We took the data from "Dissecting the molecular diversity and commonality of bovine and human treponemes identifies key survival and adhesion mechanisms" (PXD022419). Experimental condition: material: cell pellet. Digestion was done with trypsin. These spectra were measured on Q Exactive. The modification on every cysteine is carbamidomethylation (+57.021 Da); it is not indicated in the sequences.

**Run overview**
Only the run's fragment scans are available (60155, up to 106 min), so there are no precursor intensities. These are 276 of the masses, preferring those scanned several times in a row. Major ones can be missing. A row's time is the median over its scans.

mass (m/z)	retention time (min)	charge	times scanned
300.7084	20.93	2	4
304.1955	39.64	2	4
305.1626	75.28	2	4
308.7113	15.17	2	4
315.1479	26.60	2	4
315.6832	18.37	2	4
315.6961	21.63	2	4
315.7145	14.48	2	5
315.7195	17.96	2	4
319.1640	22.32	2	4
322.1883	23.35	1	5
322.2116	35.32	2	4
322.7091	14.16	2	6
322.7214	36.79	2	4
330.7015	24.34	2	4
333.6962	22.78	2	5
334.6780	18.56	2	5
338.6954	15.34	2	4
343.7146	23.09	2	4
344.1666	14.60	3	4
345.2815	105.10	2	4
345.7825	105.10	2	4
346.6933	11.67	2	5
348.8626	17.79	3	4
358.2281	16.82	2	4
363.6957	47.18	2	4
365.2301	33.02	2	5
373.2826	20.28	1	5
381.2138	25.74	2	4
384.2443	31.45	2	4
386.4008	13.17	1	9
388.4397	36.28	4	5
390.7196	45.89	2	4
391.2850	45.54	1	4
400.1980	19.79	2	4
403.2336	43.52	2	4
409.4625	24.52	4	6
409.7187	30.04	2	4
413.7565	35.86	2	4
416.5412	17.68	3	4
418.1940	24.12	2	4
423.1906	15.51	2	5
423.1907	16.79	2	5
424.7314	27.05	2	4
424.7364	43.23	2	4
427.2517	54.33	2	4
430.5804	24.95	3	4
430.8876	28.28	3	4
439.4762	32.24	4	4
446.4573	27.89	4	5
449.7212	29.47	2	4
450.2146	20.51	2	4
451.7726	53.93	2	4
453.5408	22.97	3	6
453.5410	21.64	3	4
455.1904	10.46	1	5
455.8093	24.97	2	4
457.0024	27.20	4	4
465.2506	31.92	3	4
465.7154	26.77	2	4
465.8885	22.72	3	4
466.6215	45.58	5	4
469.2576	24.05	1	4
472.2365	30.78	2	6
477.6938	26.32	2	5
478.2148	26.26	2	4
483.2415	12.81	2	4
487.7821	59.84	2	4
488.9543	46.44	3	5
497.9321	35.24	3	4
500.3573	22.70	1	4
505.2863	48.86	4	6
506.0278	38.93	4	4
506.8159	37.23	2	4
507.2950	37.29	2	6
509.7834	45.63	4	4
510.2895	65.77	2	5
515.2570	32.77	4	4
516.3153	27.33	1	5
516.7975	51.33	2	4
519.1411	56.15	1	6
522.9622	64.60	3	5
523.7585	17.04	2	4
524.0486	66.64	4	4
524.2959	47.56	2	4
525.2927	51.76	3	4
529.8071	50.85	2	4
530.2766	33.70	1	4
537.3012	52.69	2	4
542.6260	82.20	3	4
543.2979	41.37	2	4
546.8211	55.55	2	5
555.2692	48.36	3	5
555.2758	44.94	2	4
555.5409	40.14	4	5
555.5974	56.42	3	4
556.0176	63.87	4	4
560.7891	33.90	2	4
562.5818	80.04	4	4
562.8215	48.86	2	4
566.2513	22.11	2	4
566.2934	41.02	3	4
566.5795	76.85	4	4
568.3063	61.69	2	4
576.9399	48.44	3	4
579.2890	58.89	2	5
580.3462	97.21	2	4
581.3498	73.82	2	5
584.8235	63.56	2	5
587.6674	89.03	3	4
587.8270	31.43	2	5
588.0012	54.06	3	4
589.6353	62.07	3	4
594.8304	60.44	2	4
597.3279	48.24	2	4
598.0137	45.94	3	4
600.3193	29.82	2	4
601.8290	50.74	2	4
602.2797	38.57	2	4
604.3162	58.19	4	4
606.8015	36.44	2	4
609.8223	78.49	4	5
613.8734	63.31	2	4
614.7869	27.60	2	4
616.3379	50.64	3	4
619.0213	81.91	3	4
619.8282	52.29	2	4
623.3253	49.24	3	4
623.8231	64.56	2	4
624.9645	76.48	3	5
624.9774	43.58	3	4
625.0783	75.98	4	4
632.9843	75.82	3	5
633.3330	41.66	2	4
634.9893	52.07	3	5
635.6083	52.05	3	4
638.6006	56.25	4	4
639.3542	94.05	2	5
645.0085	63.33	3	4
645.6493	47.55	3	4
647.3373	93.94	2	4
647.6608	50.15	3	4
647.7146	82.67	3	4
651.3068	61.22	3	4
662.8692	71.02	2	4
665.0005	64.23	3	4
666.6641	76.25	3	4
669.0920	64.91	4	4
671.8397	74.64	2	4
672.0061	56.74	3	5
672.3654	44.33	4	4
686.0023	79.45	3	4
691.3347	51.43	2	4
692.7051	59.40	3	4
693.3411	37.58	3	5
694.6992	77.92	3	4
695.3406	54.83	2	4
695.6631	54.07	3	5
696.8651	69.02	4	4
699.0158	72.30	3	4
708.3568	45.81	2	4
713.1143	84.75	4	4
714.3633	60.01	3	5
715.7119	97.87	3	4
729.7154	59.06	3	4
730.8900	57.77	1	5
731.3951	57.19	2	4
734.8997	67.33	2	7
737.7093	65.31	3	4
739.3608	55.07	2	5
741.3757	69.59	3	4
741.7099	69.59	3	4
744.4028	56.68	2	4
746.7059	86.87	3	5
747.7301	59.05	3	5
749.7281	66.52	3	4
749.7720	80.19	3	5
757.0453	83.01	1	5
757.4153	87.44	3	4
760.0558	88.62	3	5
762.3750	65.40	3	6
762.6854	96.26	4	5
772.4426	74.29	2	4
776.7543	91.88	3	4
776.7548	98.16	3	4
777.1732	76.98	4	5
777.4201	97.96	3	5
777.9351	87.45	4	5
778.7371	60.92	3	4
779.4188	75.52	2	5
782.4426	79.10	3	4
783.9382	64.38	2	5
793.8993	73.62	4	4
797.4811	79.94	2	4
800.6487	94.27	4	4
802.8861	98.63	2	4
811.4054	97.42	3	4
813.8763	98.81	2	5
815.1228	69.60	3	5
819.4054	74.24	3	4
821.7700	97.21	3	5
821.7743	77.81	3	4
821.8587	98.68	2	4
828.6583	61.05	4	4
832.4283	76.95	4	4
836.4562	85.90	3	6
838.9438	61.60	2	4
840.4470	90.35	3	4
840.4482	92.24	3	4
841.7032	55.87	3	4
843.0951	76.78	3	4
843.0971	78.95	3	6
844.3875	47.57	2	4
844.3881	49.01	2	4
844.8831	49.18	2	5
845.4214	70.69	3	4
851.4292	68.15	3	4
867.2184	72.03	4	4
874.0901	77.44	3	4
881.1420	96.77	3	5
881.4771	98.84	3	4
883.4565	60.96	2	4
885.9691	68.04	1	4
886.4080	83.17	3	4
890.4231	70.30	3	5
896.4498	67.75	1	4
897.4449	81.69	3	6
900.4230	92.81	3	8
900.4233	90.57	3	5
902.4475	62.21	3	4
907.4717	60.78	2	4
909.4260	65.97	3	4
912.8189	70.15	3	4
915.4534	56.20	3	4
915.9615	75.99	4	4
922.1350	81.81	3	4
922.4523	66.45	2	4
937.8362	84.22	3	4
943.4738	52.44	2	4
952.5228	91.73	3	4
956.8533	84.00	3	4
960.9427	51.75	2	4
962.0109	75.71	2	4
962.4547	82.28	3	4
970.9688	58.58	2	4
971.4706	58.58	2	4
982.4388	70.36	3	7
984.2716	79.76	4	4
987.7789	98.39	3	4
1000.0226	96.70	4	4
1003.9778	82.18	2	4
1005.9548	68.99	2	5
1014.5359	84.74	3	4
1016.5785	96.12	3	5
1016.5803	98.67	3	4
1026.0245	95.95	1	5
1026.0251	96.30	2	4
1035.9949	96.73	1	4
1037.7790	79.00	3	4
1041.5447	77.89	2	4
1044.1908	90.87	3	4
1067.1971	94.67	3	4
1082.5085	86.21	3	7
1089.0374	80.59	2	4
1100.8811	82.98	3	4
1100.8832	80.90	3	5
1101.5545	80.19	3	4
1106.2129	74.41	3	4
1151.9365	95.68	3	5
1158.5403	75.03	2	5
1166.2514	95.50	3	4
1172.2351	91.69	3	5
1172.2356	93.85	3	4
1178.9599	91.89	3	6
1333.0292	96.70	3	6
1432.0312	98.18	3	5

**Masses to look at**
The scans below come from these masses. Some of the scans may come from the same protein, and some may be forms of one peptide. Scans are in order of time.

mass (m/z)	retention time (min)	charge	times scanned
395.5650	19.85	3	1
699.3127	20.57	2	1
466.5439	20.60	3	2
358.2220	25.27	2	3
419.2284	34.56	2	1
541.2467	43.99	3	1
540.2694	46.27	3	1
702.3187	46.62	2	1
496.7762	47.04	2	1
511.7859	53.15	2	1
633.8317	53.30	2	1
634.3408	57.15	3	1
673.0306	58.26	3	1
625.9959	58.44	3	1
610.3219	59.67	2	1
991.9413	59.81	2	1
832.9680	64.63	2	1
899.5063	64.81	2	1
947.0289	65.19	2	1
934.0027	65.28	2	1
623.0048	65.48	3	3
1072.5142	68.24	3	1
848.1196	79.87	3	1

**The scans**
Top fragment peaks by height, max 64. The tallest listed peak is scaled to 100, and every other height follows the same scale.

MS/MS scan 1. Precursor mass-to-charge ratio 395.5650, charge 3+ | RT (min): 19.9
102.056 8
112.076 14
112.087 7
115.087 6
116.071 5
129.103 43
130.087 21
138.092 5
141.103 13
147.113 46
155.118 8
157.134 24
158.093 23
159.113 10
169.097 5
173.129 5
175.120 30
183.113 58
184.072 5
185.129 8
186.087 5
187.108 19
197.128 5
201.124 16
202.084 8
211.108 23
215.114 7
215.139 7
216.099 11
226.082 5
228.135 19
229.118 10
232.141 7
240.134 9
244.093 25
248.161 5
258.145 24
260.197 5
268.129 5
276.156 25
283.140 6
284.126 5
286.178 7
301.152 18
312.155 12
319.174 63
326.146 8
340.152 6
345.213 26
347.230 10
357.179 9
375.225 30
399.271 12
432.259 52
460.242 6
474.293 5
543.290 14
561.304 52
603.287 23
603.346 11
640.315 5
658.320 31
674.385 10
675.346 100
Candidate peptides: no reliable match

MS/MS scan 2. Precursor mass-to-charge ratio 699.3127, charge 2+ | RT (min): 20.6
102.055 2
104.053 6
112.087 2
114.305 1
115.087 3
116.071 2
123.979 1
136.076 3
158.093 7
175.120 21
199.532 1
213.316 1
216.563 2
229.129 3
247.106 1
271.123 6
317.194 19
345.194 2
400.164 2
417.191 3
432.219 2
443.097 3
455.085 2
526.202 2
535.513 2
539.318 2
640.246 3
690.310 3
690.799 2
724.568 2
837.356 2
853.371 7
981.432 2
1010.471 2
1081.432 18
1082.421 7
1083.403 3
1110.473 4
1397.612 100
Candidate peptides: {"MREQYEEDAAR": "99%"}
Protein: Uncharacterized protein (TPHV1_300019, A0A0B7GV27, Treponema phagedenis)
Explained peaks:
175.12  y1
317.19  y3
432.22  y4
690.31  y6
853.37  y7
981.43  y8
1110.47  y9
417.19  b3
837.36  b6
1081.43  b8
158.09  y1-17
229.13  y2-17
271.12  b2-17
400.16  b3-17
690.80  prec-17^2
1397.61  prec
102.06  imm E
104.05  imm M
112.09  imm R-17
136.08  imm Y

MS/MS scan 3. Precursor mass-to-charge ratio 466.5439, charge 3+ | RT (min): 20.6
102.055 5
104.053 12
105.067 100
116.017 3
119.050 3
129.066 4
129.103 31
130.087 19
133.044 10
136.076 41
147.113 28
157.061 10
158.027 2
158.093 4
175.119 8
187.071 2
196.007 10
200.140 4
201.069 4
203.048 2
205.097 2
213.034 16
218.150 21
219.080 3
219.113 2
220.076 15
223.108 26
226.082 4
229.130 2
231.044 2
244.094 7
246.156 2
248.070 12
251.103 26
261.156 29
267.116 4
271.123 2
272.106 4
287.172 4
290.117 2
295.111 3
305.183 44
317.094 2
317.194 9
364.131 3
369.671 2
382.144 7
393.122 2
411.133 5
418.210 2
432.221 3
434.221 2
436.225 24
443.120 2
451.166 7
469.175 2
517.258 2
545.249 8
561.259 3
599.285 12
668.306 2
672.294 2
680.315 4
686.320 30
Same neutral mass as scan 2, in a different charge state and at about the same time. Shared peaks include scan 2's y1, y3 and y4.
Candidate peptides: {"MREQYEEDAAR": "90%"}
Protein: Uncharacterized protein (TPHV1_300019, A0A0B7GV27, Treponema phagedenis)
Explained peaks:
175.12  y1
246.16  y2
317.19  y3
432.22  y4
561.26  y5
545.25  b4
158.09  y1-17
229.13  y2-17
672.29  y6-18
271.12  b2-17
517.26  a4
102.06  imm E
104.05  imm M
136.08  imm Y

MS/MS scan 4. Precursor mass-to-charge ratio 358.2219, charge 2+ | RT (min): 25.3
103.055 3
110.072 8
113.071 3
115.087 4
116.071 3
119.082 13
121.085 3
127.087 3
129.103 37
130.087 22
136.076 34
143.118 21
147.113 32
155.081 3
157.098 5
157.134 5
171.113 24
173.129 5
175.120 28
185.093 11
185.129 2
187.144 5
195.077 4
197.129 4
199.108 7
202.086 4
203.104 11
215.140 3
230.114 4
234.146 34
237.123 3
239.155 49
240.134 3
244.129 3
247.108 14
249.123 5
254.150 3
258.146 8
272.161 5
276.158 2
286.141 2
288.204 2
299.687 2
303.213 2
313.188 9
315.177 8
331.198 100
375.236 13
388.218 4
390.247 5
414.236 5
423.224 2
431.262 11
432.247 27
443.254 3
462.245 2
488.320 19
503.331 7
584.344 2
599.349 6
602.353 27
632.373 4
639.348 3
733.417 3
Candidate peptides: {"LGITPSK": "99%"}
Protein: Glycosyltransferase family 4 protein (FUT82_06625, A0A0B7GQV9, Treponema phagedenis)
Explained peaks:
147.11  y1
234.15  y2
331.20  y3
432.25  y4
602.35  y6
171.11  b2
129.10  y1-18
130.09  y1-17
313.19  y3-18
414.24  y4-18
584.34  y6-18
143.12  a2
157.10  internal PS-28
185.09  internal PS
187.14  internal IT-28
197.13  internal IT-18
199.11  internal TP
215.14  internal IT
286.14  internal TPS
Probable second peptide in the scan: GTLATEISKR, charge 3, m/z 359.21; its peaks: y1 175.12, b3 272.16, y2 303.21, y3 390.25, y4 503.33, y5 632.37

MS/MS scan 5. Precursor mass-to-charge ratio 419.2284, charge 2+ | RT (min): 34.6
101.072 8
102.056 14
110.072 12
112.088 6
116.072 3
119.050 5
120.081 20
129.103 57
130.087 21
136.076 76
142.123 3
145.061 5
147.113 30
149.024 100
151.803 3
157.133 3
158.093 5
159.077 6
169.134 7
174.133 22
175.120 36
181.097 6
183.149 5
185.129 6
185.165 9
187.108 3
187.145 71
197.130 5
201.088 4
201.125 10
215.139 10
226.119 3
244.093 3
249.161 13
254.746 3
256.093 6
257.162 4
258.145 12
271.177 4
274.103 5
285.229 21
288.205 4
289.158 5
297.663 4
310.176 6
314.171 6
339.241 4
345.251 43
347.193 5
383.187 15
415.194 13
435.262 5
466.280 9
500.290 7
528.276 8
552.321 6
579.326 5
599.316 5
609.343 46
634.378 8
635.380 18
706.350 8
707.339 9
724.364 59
Candidate peptides: {"LDGTYIR": "60%", "IDGNKYK": "25%"}
Protein: Large ribosomal subunit protein uL14 (rplN, A0A0B7H2R9, Treponema phagedenis), if the peptide is right
Explained peaks (top candidate):
175.12  y1
288.21  y2
552.32  y4
609.34  y5
724.36  y6
158.09  y1-17
271.18  y2-17
706.35  y6-18
707.34  y6-17
201.13  a2
258.15  a3
256.09  internal DGT-18
274.10  internal DGT
112.09  imm R-17
136.08  imm Y

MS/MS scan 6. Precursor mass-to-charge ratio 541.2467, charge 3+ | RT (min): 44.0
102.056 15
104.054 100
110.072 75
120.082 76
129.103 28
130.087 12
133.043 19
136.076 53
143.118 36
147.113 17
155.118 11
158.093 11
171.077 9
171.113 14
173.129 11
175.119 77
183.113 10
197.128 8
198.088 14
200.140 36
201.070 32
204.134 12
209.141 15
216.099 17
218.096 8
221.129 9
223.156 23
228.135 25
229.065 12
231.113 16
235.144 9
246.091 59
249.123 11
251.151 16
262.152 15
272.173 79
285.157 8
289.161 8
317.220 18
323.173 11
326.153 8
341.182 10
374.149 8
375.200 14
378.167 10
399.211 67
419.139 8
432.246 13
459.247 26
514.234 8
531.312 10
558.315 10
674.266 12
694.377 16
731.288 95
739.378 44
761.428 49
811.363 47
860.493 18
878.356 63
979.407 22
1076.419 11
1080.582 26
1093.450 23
Candidate peptides: {"MNIGINTFGCDHSR": "99%"}
Protein: Glycosyltransferase family 4 protein (FUT82_06625, A0A0B7GQV9, Treponema phagedenis)
Explained peaks:
175.12  y1
262.15  y2
399.21  y3
514.23  y4
674.27  y5
731.29  y6
878.36  y7
979.41  y8
1093.45  y9
246.09  b2
158.09  y1-17
1076.42  y9-17
229.07  b2-17
218.10  a2
811.36  prec^2
143.12  internal IG-28
171.11  internal IG
198.09  internal NT-18
200.14  internal NI-28
216.10  internal NT
221.13  internal TF-28
228.14  internal NI
231.11  internal TF-18
249.12  internal TF
285.16  internal NIG
104.05  imm M
110.07  imm H
120.08  imm F
133.04  imm C(cam)

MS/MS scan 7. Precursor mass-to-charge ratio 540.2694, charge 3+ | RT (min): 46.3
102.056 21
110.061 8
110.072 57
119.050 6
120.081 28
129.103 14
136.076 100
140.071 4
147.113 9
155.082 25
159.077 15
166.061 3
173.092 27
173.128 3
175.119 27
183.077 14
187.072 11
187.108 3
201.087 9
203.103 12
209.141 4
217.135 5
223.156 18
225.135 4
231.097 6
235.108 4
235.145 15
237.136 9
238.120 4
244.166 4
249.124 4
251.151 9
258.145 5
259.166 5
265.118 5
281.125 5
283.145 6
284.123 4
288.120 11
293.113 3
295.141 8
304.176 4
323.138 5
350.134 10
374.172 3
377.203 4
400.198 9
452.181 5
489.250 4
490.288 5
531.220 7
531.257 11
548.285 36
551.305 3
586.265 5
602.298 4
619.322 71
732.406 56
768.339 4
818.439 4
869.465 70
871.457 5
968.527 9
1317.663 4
Candidate peptides: {"EATGEYVHIAPFER": "99%"}
Protein: Uncharacterized protein (TPHV1_300019, A0A0B7GV27, Treponema phagedenis)
Explained peaks:
175.12  y1
548.29  y4
619.32  y5
732.41  y6
869.47  y7
968.53  y8
1317.66  y11
201.09  b2
531.26  y4-17
602.30  y5-17
183.08  b2-18
284.12  b3-18
102.06  a1
173.09  a2
159.08  internal TG
187.07  internal GE
209.14  internal VH-28
223.16  internal HI-28
237.14  internal VH
251.15  internal HI
265.12  internal EY-28
288.12  internal TGE
293.11  internal EY
350.13  internal GEY
374.17  internal PFE
400.20  internal YVH
110.07  imm H
120.08  imm F
136.08  imm Y

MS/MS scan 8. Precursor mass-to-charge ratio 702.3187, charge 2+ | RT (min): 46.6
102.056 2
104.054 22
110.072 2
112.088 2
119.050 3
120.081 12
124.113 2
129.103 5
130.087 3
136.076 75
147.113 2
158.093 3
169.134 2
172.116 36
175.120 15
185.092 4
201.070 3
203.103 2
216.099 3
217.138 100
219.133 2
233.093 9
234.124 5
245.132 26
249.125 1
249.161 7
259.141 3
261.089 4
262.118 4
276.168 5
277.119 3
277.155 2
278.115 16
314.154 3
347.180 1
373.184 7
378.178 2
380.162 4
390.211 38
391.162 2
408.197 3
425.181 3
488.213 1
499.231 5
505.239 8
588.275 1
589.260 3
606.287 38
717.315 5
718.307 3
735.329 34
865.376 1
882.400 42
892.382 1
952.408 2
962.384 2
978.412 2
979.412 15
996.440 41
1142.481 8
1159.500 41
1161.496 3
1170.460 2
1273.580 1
Candidate peptides: {"MLYNFETDNTR": "99%"}
Protein: Uncharacterized protein (TPHV1_300019, A0A0B7GV27, Treponema phagedenis)
Explained peaks:
175.12  y1
276.17  y2
390.21  y3
505.24  y4
606.29  y5
735.33  y6
882.40  y7
996.44  y8
1159.50  y9
245.13  b2
408.20  b3
158.09  y1-17
259.14  y2-17
373.18  y3-17
488.21  y4-17
588.28  y5-18
589.26  y5-17
717.32  y6-18
718.31  y6-17
865.38  y7-17
979.41  y8-17
1142.48  y9-17
217.14  a2
216.10  internal NT
234.12  internal NF-28
249.13  internal FE-28
249.16  internal LY-28
262.12  internal NF
277.12  internal FE
277.16  internal LY
278.12  internal YN
391.16  internal NFE
425.18  internal YNF
102.06  imm E
104.05  imm M
112.09  imm R-17
120.08  imm F
136.08  imm Y

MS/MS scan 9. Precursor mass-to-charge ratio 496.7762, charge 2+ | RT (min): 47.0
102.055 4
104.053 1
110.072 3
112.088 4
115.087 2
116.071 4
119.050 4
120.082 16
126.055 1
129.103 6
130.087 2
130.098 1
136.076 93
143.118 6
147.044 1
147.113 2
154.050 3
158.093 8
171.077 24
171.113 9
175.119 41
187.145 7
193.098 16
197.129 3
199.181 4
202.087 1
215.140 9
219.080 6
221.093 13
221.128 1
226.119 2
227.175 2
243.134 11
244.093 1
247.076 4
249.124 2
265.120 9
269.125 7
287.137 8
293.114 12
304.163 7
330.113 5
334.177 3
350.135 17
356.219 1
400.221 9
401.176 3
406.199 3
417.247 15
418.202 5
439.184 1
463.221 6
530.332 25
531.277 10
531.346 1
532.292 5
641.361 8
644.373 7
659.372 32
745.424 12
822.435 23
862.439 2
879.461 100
Candidate peptides: {"IGYEILER": "99%"}
Protein: Uncharacterized protein (TPHV1_300019, A0A0B7GV27, Treponema phagedenis)
Explained peaks:
175.12  y1
304.16  y2
417.25  y3
530.33  y4
659.37  y5
822.44  y6
879.46  y7
171.11  b2
334.18  b3
463.22  b4
158.09  y1-17
287.14  y2-17
400.22  y3-17
641.36  y5-18
862.44  y7-17
143.12  a2
193.10  internal GY-28
199.18  internal IL-28
215.14  internal EI-28
221.09  internal GY
227.18  internal IL
243.13  internal EI
265.12  internal YE-28
293.11  internal YE
350.14  internal GYE
356.22  internal EIL
406.20  internal YEI
102.06  imm E
112.09  imm R-17
136.08  imm Y

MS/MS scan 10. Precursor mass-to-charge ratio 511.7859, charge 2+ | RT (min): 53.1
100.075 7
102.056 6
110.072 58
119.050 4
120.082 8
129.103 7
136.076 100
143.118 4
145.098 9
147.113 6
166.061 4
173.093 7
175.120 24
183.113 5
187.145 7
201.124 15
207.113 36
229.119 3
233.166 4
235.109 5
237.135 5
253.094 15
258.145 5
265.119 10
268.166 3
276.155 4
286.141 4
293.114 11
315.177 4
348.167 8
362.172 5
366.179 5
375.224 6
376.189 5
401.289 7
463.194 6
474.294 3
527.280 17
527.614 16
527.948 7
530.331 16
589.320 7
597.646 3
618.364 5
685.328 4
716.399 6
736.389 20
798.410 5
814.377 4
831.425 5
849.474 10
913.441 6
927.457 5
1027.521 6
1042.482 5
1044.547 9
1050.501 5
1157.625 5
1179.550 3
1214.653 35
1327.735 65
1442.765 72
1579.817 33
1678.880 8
Candidate peptides: {"ATLFDVVEK as its M+1 isotope": "90%"}
Protein: Uncharacterized protein (TPHV1_300019, A0A0B7GV27, Treponema phagedenis)
Explained peaks:
147.11  y1
276.16  y2
375.22  y3
474.29  y4
589.32  y5
736.39  y6
849.47  y7
173.09  b2
129.10  y1-18
258.15  y2-18
268.17  b3-18
145.10  a2
102.06  imm E
120.08  imm F

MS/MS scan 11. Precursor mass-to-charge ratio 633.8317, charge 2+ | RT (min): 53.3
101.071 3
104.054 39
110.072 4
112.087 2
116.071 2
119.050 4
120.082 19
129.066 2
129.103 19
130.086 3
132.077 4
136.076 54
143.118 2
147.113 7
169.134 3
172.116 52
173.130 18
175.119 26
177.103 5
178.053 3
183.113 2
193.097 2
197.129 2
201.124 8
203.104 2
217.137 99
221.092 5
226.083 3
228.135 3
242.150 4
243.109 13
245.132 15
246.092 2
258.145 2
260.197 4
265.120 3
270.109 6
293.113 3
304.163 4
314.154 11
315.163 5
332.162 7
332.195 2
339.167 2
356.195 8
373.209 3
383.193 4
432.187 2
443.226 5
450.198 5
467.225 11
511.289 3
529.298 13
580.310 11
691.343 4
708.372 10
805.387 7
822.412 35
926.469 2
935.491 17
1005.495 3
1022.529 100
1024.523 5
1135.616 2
Candidate peptides: {"MISLNQIYER": "99%"}
Protein: Uncharacterized protein (TPHV1_300019, A0A0B7GV27, Treponema phagedenis)
Explained peaks:
175.12  y1
304.16  y2
467.23  y3
580.31  y4
708.37  y5
822.41  y6
935.49  y7
1022.53  y8
1135.62  y9
245.13  b2
332.16  b3
450.20  y3-17
691.34  y5-17
805.39  y6-17
1005.50  y8-17
314.15  b3-18
217.14  a2
173.13  internal IS-28
183.11  internal IS-18
201.12  internal IS
228.14  internal LN
242.15  internal QI
243.11  internal NQ
265.12  internal YE-28
293.11  internal YE
356.20  internal LNQ
443.23  internal SLNQ
101.07  imm Q
104.05  imm M
112.09  imm R-17
136.08  imm Y

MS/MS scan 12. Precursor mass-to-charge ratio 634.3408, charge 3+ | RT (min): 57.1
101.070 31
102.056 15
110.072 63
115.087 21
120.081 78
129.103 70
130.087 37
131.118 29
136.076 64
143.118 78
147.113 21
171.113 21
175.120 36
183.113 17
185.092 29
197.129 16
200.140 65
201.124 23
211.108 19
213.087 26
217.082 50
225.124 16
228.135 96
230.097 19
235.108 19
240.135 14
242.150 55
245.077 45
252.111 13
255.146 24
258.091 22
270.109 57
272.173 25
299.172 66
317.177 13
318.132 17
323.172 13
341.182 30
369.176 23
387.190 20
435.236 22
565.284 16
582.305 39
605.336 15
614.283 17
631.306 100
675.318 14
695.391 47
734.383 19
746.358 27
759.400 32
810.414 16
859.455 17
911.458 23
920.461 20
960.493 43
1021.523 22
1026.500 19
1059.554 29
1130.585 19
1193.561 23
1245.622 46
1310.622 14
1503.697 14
Candidate peptides: {"IQVIHNGIDTDLFYPR": "99%"}
Protein: Glycosyltransferase family 4 protein (FUT82_06625, A0A0B7GQV9, Treponema phagedenis)
Explained peaks:
175.12  y1
272.17  y2
435.24  y3
582.31  y4
695.39  y5
810.41  y6
911.46  y7
1026.50  y8
1310.62  y11
242.15  b2
255.15  y2-17
565.28  y4-17
225.12  b2-17
387.19  internal GIDT
101.07  imm Q
110.07  imm H
120.08  imm F
136.08  imm Y

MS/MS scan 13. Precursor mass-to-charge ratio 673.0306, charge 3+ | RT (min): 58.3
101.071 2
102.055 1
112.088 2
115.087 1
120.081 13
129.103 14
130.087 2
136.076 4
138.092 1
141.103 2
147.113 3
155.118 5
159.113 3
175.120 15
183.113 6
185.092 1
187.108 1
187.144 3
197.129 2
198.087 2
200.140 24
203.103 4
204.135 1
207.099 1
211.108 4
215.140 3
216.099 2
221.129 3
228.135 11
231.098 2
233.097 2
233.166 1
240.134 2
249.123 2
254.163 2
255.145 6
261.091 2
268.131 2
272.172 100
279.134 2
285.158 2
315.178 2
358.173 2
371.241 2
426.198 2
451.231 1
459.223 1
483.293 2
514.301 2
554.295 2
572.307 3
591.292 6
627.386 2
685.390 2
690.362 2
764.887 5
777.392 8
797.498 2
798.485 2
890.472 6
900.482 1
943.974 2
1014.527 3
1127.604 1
Candidate peptides: {"NLGSAIGGKDTILSVGFDPR": "90%"}
Protein: Uncharacterized protein (TPHV1_300019, A0A0B7GV27, Treponema phagedenis)
Explained peaks:
175.12  y1
272.17  y2
591.29  y5
690.36  y6
777.39  y7
890.47  y8
228.14  b2
285.16  b3
1014.53  b11
1127.60  b12
254.16  y2-18
255.15  y2-17
211.11  b2-17
268.13  b3-17
426.20  b5-17
200.14  a2
159.11  internal SV-28
187.11  internal SV
187.14  internal TI-28
197.13  internal TI-18
198.09  internal GSA-18
215.14  internal TI
216.10  internal GSA
358.17  internal GGKD
112.09  imm R-17
120.08  imm F

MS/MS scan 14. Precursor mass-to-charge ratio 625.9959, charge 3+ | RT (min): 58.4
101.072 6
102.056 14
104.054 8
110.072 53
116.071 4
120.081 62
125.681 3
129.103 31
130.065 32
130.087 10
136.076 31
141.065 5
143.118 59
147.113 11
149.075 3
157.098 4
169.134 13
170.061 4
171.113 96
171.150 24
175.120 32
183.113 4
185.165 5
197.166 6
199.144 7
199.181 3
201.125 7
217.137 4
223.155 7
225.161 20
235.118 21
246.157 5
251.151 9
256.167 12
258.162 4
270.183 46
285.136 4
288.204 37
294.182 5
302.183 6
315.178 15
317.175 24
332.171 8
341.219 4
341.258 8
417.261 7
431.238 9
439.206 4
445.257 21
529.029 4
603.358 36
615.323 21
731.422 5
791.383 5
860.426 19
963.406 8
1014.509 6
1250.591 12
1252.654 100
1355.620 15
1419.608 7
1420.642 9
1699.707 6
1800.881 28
Candidate peptides: {"KIDDNESVLMQPFAIR": "90%"}
Protein: Glycosyltransferase family 4 protein (FUT82_06625, A0A0B7GQV9, Treponema phagedenis)
Explained peaks:
175.12  y1
288.20  y2
603.36  y5
302.18  y5^2
731.42  y6
1014.51  b9
225.16  b2-17
285.14  b5-17^2
101.07  imm Q
102.06  imm E
104.05  imm M
120.08  imm F

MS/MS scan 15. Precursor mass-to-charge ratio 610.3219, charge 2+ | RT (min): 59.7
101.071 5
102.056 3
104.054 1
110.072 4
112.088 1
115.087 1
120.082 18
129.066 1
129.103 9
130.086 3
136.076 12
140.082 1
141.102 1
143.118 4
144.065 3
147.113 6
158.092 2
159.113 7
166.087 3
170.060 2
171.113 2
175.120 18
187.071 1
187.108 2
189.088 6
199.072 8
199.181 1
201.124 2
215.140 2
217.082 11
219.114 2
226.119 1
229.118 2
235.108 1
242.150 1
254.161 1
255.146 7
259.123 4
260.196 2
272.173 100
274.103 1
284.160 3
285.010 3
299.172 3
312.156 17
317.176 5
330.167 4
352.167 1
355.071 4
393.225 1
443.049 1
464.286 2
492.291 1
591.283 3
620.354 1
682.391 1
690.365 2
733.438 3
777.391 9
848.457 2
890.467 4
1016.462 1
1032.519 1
Against scan 13, the neutral mass is about 797.44 Da lighter. Shared peaks include scan 13's y1, y2, y5, y6, y7 and y8. Shifted by that mass: scan 13's b11 to 217.08 (b2 here), b12 to 330.17 (b3 here).
Candidate peptides: {"DTILSVGFDPR": "99%"}
Protein: Uncharacterized protein (TPHV1_300019, A0A0B7GV27, Treponema phagedenis)
Explained peaks:
175.12  y1
272.17  y2
591.28  y5
690.37  y6
777.39  y7
890.47  y8
217.08  b2
330.17  b3
158.09  y1-17
254.16  y2-18
255.15  y2-17
199.07  b2-18
312.16  b3-18
189.09  a2
159.11  internal SV-28
187.11  internal SV
201.12  internal LS
215.14  internal TI
112.09  imm R-17
120.08  imm F

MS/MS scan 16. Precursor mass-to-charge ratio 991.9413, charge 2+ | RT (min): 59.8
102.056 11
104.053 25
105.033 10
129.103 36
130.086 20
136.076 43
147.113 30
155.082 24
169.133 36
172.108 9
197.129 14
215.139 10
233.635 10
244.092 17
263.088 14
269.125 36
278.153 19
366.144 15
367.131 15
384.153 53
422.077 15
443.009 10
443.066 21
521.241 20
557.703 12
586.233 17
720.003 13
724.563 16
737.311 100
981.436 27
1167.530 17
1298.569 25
Candidate peptides: {"VPGNDAMMSVMISENEMK": "90%"}
Protein: Uncharacterized protein (TPHV1_300019, A0A0B7GV27, Treponema phagedenis)
Explained peaks:
147.11  y1
278.15  y2
521.24  y4
737.31  y6
981.44  y8
1167.53  y10
1298.57  y11
197.13  b2
129.10  y1-18
130.09  y1-17
169.13  a2
155.08  internal PG
244.09  internal EN
263.09  internal MM
269.13  internal PGN
384.15  internal PGND
102.06  imm E
104.05  imm M

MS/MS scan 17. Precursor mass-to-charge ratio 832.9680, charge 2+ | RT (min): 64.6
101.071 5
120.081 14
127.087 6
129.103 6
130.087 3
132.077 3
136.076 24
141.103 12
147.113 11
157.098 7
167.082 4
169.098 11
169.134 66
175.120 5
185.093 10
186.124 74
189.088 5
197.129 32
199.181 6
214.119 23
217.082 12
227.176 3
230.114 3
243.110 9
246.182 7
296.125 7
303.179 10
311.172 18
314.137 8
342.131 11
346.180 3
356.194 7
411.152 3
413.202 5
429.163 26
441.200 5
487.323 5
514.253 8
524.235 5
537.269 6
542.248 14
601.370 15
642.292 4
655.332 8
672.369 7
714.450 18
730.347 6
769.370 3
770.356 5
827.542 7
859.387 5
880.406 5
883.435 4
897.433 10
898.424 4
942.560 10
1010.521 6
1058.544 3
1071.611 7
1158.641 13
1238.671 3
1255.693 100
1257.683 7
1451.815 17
Candidate peptides: {"NVPVPSEDILNQIVK": "99%"}
Protein: Uncharacterized protein (TPHV1_300019, A0A0B7GV27, Treponema phagedenis)
Explained peaks:
147.11  y1
246.18  y2
487.32  y4
601.37  y5
714.45  y6
827.54  y7
942.56  y8
1071.61  y9
1158.64  y10
1255.69  y11
1451.82  y13
214.12  b2
311.17  b3
129.10  y1-18
130.09  y1-17
1238.67  y11-17
186.12  a2
157.10  internal PS-28
167.08  internal PS-18
169.13  internal VP-28
185.09  internal PS
189.09  internal SE-28
197.13  internal VP
199.18  internal IL-28
217.08  internal SE
227.18  internal IL
243.11  internal NQ
296.13  internal PSE-18
314.14  internal PSE
356.19  internal LNQ
413.20  internal VPSE
429.16  internal PSED
542.25  internal PSEDI
655.33  internal PSEDIL
101.07  imm Q

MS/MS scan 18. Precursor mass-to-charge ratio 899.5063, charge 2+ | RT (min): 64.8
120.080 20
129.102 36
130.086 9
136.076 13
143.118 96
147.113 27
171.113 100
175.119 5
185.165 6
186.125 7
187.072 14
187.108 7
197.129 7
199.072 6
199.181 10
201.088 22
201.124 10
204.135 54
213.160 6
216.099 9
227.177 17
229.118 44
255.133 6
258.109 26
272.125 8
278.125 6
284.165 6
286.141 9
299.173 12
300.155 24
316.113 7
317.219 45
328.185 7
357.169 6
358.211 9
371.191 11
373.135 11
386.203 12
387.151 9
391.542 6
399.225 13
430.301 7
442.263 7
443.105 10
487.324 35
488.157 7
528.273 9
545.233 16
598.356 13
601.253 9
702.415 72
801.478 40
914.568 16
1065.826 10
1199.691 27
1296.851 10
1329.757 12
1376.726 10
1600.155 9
Candidate peptides: {"AVLDAEGDILVSQGIIGK": "99%"}
Protein: Uncharacterized protein (TPHV1_300019, A0A0B7GV27, Treponema phagedenis)
Explained peaks:
147.11  y1
204.14  y2
317.22  y3
430.30  y4
487.32  y5
702.42  y7
801.48  y8
914.57  y9
1199.69  y12
171.11  b2
399.23  b4
129.10  y1-18
130.09  y1-17
186.13  y2-18
187.11  y2-17
598.36  y6-17
143.12  a2
185.17  internal VL-28
187.07  internal DA
199.18  internal IL-28
201.09  internal AE
201.12  internal LD-28
213.16  internal VL
216.10  internal SQ
227.18  internal IL
229.12  internal LD
258.11  internal AEG
286.14  internal GDI
299.17  internal QGI
300.16  internal LDA
316.11  internal DAE
328.19  internal VLD
373.14  internal DAEG
386.20  internal SQGI

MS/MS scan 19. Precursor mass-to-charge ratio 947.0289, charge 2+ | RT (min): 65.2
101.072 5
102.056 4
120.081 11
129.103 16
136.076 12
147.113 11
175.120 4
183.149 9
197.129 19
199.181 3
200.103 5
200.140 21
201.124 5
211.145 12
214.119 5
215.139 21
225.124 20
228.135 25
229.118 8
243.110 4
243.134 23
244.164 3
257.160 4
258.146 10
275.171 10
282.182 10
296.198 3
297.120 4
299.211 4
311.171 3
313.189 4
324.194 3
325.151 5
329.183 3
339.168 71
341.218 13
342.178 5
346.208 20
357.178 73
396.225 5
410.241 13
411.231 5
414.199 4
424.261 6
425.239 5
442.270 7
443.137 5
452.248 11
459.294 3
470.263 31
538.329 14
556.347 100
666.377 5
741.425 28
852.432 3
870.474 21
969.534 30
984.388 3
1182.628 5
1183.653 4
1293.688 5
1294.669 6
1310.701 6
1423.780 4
Candidate peptides: {"ELNLIQNVVEGQPLAQK": "99%"}
Protein: Uncharacterized protein (TPHV1_300019, A0A0B7GV27, Treponema phagedenis)
Explained peaks:
147.11  y1
275.17  y2
346.21  y3
459.29  y4
556.35  y5
741.43  y7
870.47  y8
969.53  y9
1182.63  y11
1310.70  y12
1423.78  y13
243.13  b2
357.18  b3
470.26  b4
129.10  y1-18
257.16  y2-18
258.15  y2-17
442.27  y4-17
1293.69  y12-17
225.12  b2-18
339.17  b3-18
452.25  b4-18
102.06  a1
215.14  a2
329.18  a3
183.15  internal PL-28
200.10  internal AQ
200.14  internal LN-28
201.12  internal VE-28
211.15  internal PL
214.12  internal NV
228.14  internal LN
229.12  internal VE
243.11  internal QN
282.18  internal PLA
313.19  internal NVV
341.22  internal LNL
342.18  internal QNV
396.23  internal GQPL
410.24  internal QPLA
414.20  internal VEGQ
101.07  imm Q

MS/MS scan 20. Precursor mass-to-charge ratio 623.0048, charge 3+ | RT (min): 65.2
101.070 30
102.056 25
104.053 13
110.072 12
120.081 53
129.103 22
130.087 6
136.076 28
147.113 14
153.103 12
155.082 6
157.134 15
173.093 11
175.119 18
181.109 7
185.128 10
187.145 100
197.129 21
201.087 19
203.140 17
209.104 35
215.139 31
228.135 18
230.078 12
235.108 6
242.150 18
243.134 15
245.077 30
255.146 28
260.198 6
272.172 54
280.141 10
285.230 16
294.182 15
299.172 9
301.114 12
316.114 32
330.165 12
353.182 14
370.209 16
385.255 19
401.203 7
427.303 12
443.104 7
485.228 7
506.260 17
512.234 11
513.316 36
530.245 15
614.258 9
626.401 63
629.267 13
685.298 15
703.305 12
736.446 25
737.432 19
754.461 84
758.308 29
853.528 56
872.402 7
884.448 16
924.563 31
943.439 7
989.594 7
Candidate peptides: {"TLDEAIDNAAVQLQIPR": "99%"}
Protein: Uncharacterized protein (TPHV1_300019, A0A0B7GV27, Treponema phagedenis)
Explained peaks:
175.12  y1
272.17  y2
385.26  y3
513.32  y4
626.40  y5
754.46  y6
853.53  y7
924.56  y8
215.14  b2
330.17  b3
530.25  b5
872.40  b8
943.44  b9
255.15  y2-17
737.43  y6-17
197.13  b2-18
512.23  b5-18
187.15  a2
157.13  internal AI-28
173.09  internal EA-28
185.13  internal AI
201.09  internal EA
228.14  internal VQ
230.08  internal DN
242.15  internal QL
245.08  internal DE
299.17  internal AVQ
301.11  internal DNA
316.11  internal DEA
370.21  internal QLQ
101.07  imm Q
102.06  imm E

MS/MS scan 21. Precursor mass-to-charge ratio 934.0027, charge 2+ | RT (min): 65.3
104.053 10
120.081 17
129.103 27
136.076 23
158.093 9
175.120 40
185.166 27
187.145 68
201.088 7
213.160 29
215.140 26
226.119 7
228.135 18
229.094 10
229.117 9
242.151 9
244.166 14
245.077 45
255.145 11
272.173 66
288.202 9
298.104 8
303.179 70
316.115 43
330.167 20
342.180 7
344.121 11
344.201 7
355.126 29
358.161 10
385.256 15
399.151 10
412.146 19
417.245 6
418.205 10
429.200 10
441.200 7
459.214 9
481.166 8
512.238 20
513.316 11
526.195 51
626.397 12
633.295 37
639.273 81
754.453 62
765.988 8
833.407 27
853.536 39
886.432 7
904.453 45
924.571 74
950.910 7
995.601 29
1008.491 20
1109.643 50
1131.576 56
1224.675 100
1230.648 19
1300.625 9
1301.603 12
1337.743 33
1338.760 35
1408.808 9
Same neutral mass as scan 20, at another charge and at about the same time. Recurring here: scan 20's y1, y2, y3, y4, y5, y6, y7 and y8.
Candidate peptides: {"TLDEAIDNAAVQLQIPR": "99%"}
Protein: Uncharacterized protein (TPHV1_300019, A0A0B7GV27, Treponema phagedenis)
Explained peaks:
175.12  y1
272.17  y2
385.26  y3
513.32  y4
626.40  y5
754.45  y6
853.54  y7
924.57  y8
995.60  y9
1109.64  y10
1224.68  y11
1337.74  y12
1408.81  y13
215.14  b2
330.17  b3
459.21  b4
158.09  y1-17
255.15  y2-17
441.20  b4-18
512.24  b5-18
187.15  a2
201.09  internal EA
228.14  internal VQ
229.12  internal LD
242.15  internal QL
245.08  internal DE
298.10  internal DEA-18
316.12  internal DEA
358.16  internal LDE
429.20  internal LDEA

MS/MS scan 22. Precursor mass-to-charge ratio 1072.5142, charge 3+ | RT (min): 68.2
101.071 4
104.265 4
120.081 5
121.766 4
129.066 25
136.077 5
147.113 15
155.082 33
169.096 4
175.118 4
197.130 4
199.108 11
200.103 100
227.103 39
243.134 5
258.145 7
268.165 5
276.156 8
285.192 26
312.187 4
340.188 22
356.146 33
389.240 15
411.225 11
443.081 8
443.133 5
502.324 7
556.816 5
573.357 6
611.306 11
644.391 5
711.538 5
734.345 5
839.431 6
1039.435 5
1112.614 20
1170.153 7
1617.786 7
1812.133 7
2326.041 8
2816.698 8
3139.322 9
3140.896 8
Candidate peptides: {"AGALPEIAGEHTCYFNQEDPEEIAAIIEK": "90%"}
Protein: Glycosyltransferase family 4 protein (FUT82_06625, A0A0B7GQV9, Treponema phagedenis)
Explained peaks:
147.11  y1
276.16  y2
389.24  y3
502.32  y4
573.36  y5
644.39  y6
1112.61  y10
556.82  y10^2
129.07  b2
200.10  b3
258.15  y2-18
101.07  a2
199.11  internal PE-28
227.10  internal PE
243.13  internal EI
340.19  internal LPE
356.15  internal PEE
411.23  internal ALPE
611.31  internal PEEIAA
120.08  imm F
136.08  imm Y

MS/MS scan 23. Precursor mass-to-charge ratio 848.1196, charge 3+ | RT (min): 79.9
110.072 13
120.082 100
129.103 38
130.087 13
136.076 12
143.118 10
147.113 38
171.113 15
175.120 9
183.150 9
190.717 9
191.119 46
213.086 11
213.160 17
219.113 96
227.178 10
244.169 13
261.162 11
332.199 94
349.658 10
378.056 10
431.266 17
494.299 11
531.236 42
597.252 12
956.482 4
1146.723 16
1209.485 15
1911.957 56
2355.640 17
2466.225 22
Candidate peptides: {"AFLVVTPPGHGGADVSADMIISFLK": "90%"}
Protein: Uncharacterized protein (TPHV1_300019, A0A0B7GV27, Treponema phagedenis)
Explained peaks:
147.11  y1
494.30  y4
1911.96  y19
956.48  y19^2
219.11  b2
332.20  b3
431.27  b4
129.10  y1-18
130.09  y1-17
191.12  a2
213.16  internal LV
227.18  internal II
261.16  internal FL
110.07  imm H
120.08  imm F

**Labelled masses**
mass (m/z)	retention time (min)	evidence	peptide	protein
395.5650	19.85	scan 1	unknown	-
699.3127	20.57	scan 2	MREQYEEDAAR	Uncharacterized protein (A0A0B7GV27)
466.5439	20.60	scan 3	MREQYEEDAAR	Uncharacterized protein (A0A0B7GV27)
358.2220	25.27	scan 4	LGITPSK	Glycosyltransferase family 4 protein (A0A0B7GQV9)
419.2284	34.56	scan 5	LDGTYIR (uncertain)	rplN, if the peptide is right
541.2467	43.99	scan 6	MNIGINTFGCDHSR	Glycosyltransferase family 4 protein (A0A0B7GQV9)
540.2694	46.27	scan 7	EATGEYVHIAPFER	Uncharacterized protein (A0A0B7GV27)
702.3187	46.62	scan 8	MLYNFETDNTR	Uncharacterized protein (A0A0B7GV27)
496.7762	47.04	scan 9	IGYEILER	Uncharacterized protein (A0A0B7GV27)
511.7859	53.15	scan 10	ATLFDVVEK as its M+1 isotope	Uncharacterized protein (A0A0B7GV27)
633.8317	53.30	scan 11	MISLNQIYER	Uncharacterized protein (A0A0B7GV27)
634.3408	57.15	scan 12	IQVIHNGIDTDLFYPR	Glycosyltransferase family 4 protein (A0A0B7GQV9)
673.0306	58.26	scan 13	NLGSAIGGKDTILSVGFDPR	Uncharacterized protein (A0A0B7GV27)
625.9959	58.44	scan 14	KIDDNESVLMQPFAIR	Glycosyltransferase family 4 protein (A0A0B7GQV9)
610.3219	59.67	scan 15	DTILSVGFDPR	Uncharacterized protein (A0A0B7GV27)
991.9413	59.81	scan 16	VPGNDAMMSVMISENEMK	Uncharacterized protein (A0A0B7GV27)
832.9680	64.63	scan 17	NVPVPSEDILNQIVK	Uncharacterized protein (A0A0B7GV27)
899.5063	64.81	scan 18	AVLDAEGDILVSQGIIGK	Uncharacterized protein (A0A0B7GV27)
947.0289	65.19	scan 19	ELNLIQNVVEGQPLAQK	Uncharacterized protein (A0A0B7GV27)
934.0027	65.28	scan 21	TLDEAIDNAAVQLQIPR	Uncharacterized protein (A0A0B7GV27)
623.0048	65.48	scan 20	TLDEAIDNAAVQLQIPR	Uncharacterized protein (A0A0B7GV27)
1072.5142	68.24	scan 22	AGALPEIAGEHTCYFNQEDPEEIAAIIEK	Glycosyltransferase family 4 protein (A0A0B7GQV9)
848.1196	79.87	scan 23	AFLVVTPPGHGGADVSADMIISFLK	Uncharacterized protein (A0A0B7GV27)

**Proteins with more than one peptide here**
- Scans 2, 3, 7, 8, 9, 10, 11, 13, 15, 16, 17, 18, 19, 20, 21 and 23: 14 peptides of Uncharacterized protein (TPHV1_300019, A0A0B7GV27, Treponema phagedenis). These scans cover residues 1-21, 30-46, 49-56, 130-138, 143-214, 256-266, 281-297, 406-423 and 492-511 of its 655 residues.
- Scans 4, 6, 12, 14 and 22: 5 peptides of Glycosyltransferase family 4 protein (FUT82_06625, A0A0B7GQV9, Treponema phagedenis). These scans cover residues 1-14, 153-191 and 303-331 of its 376 residues.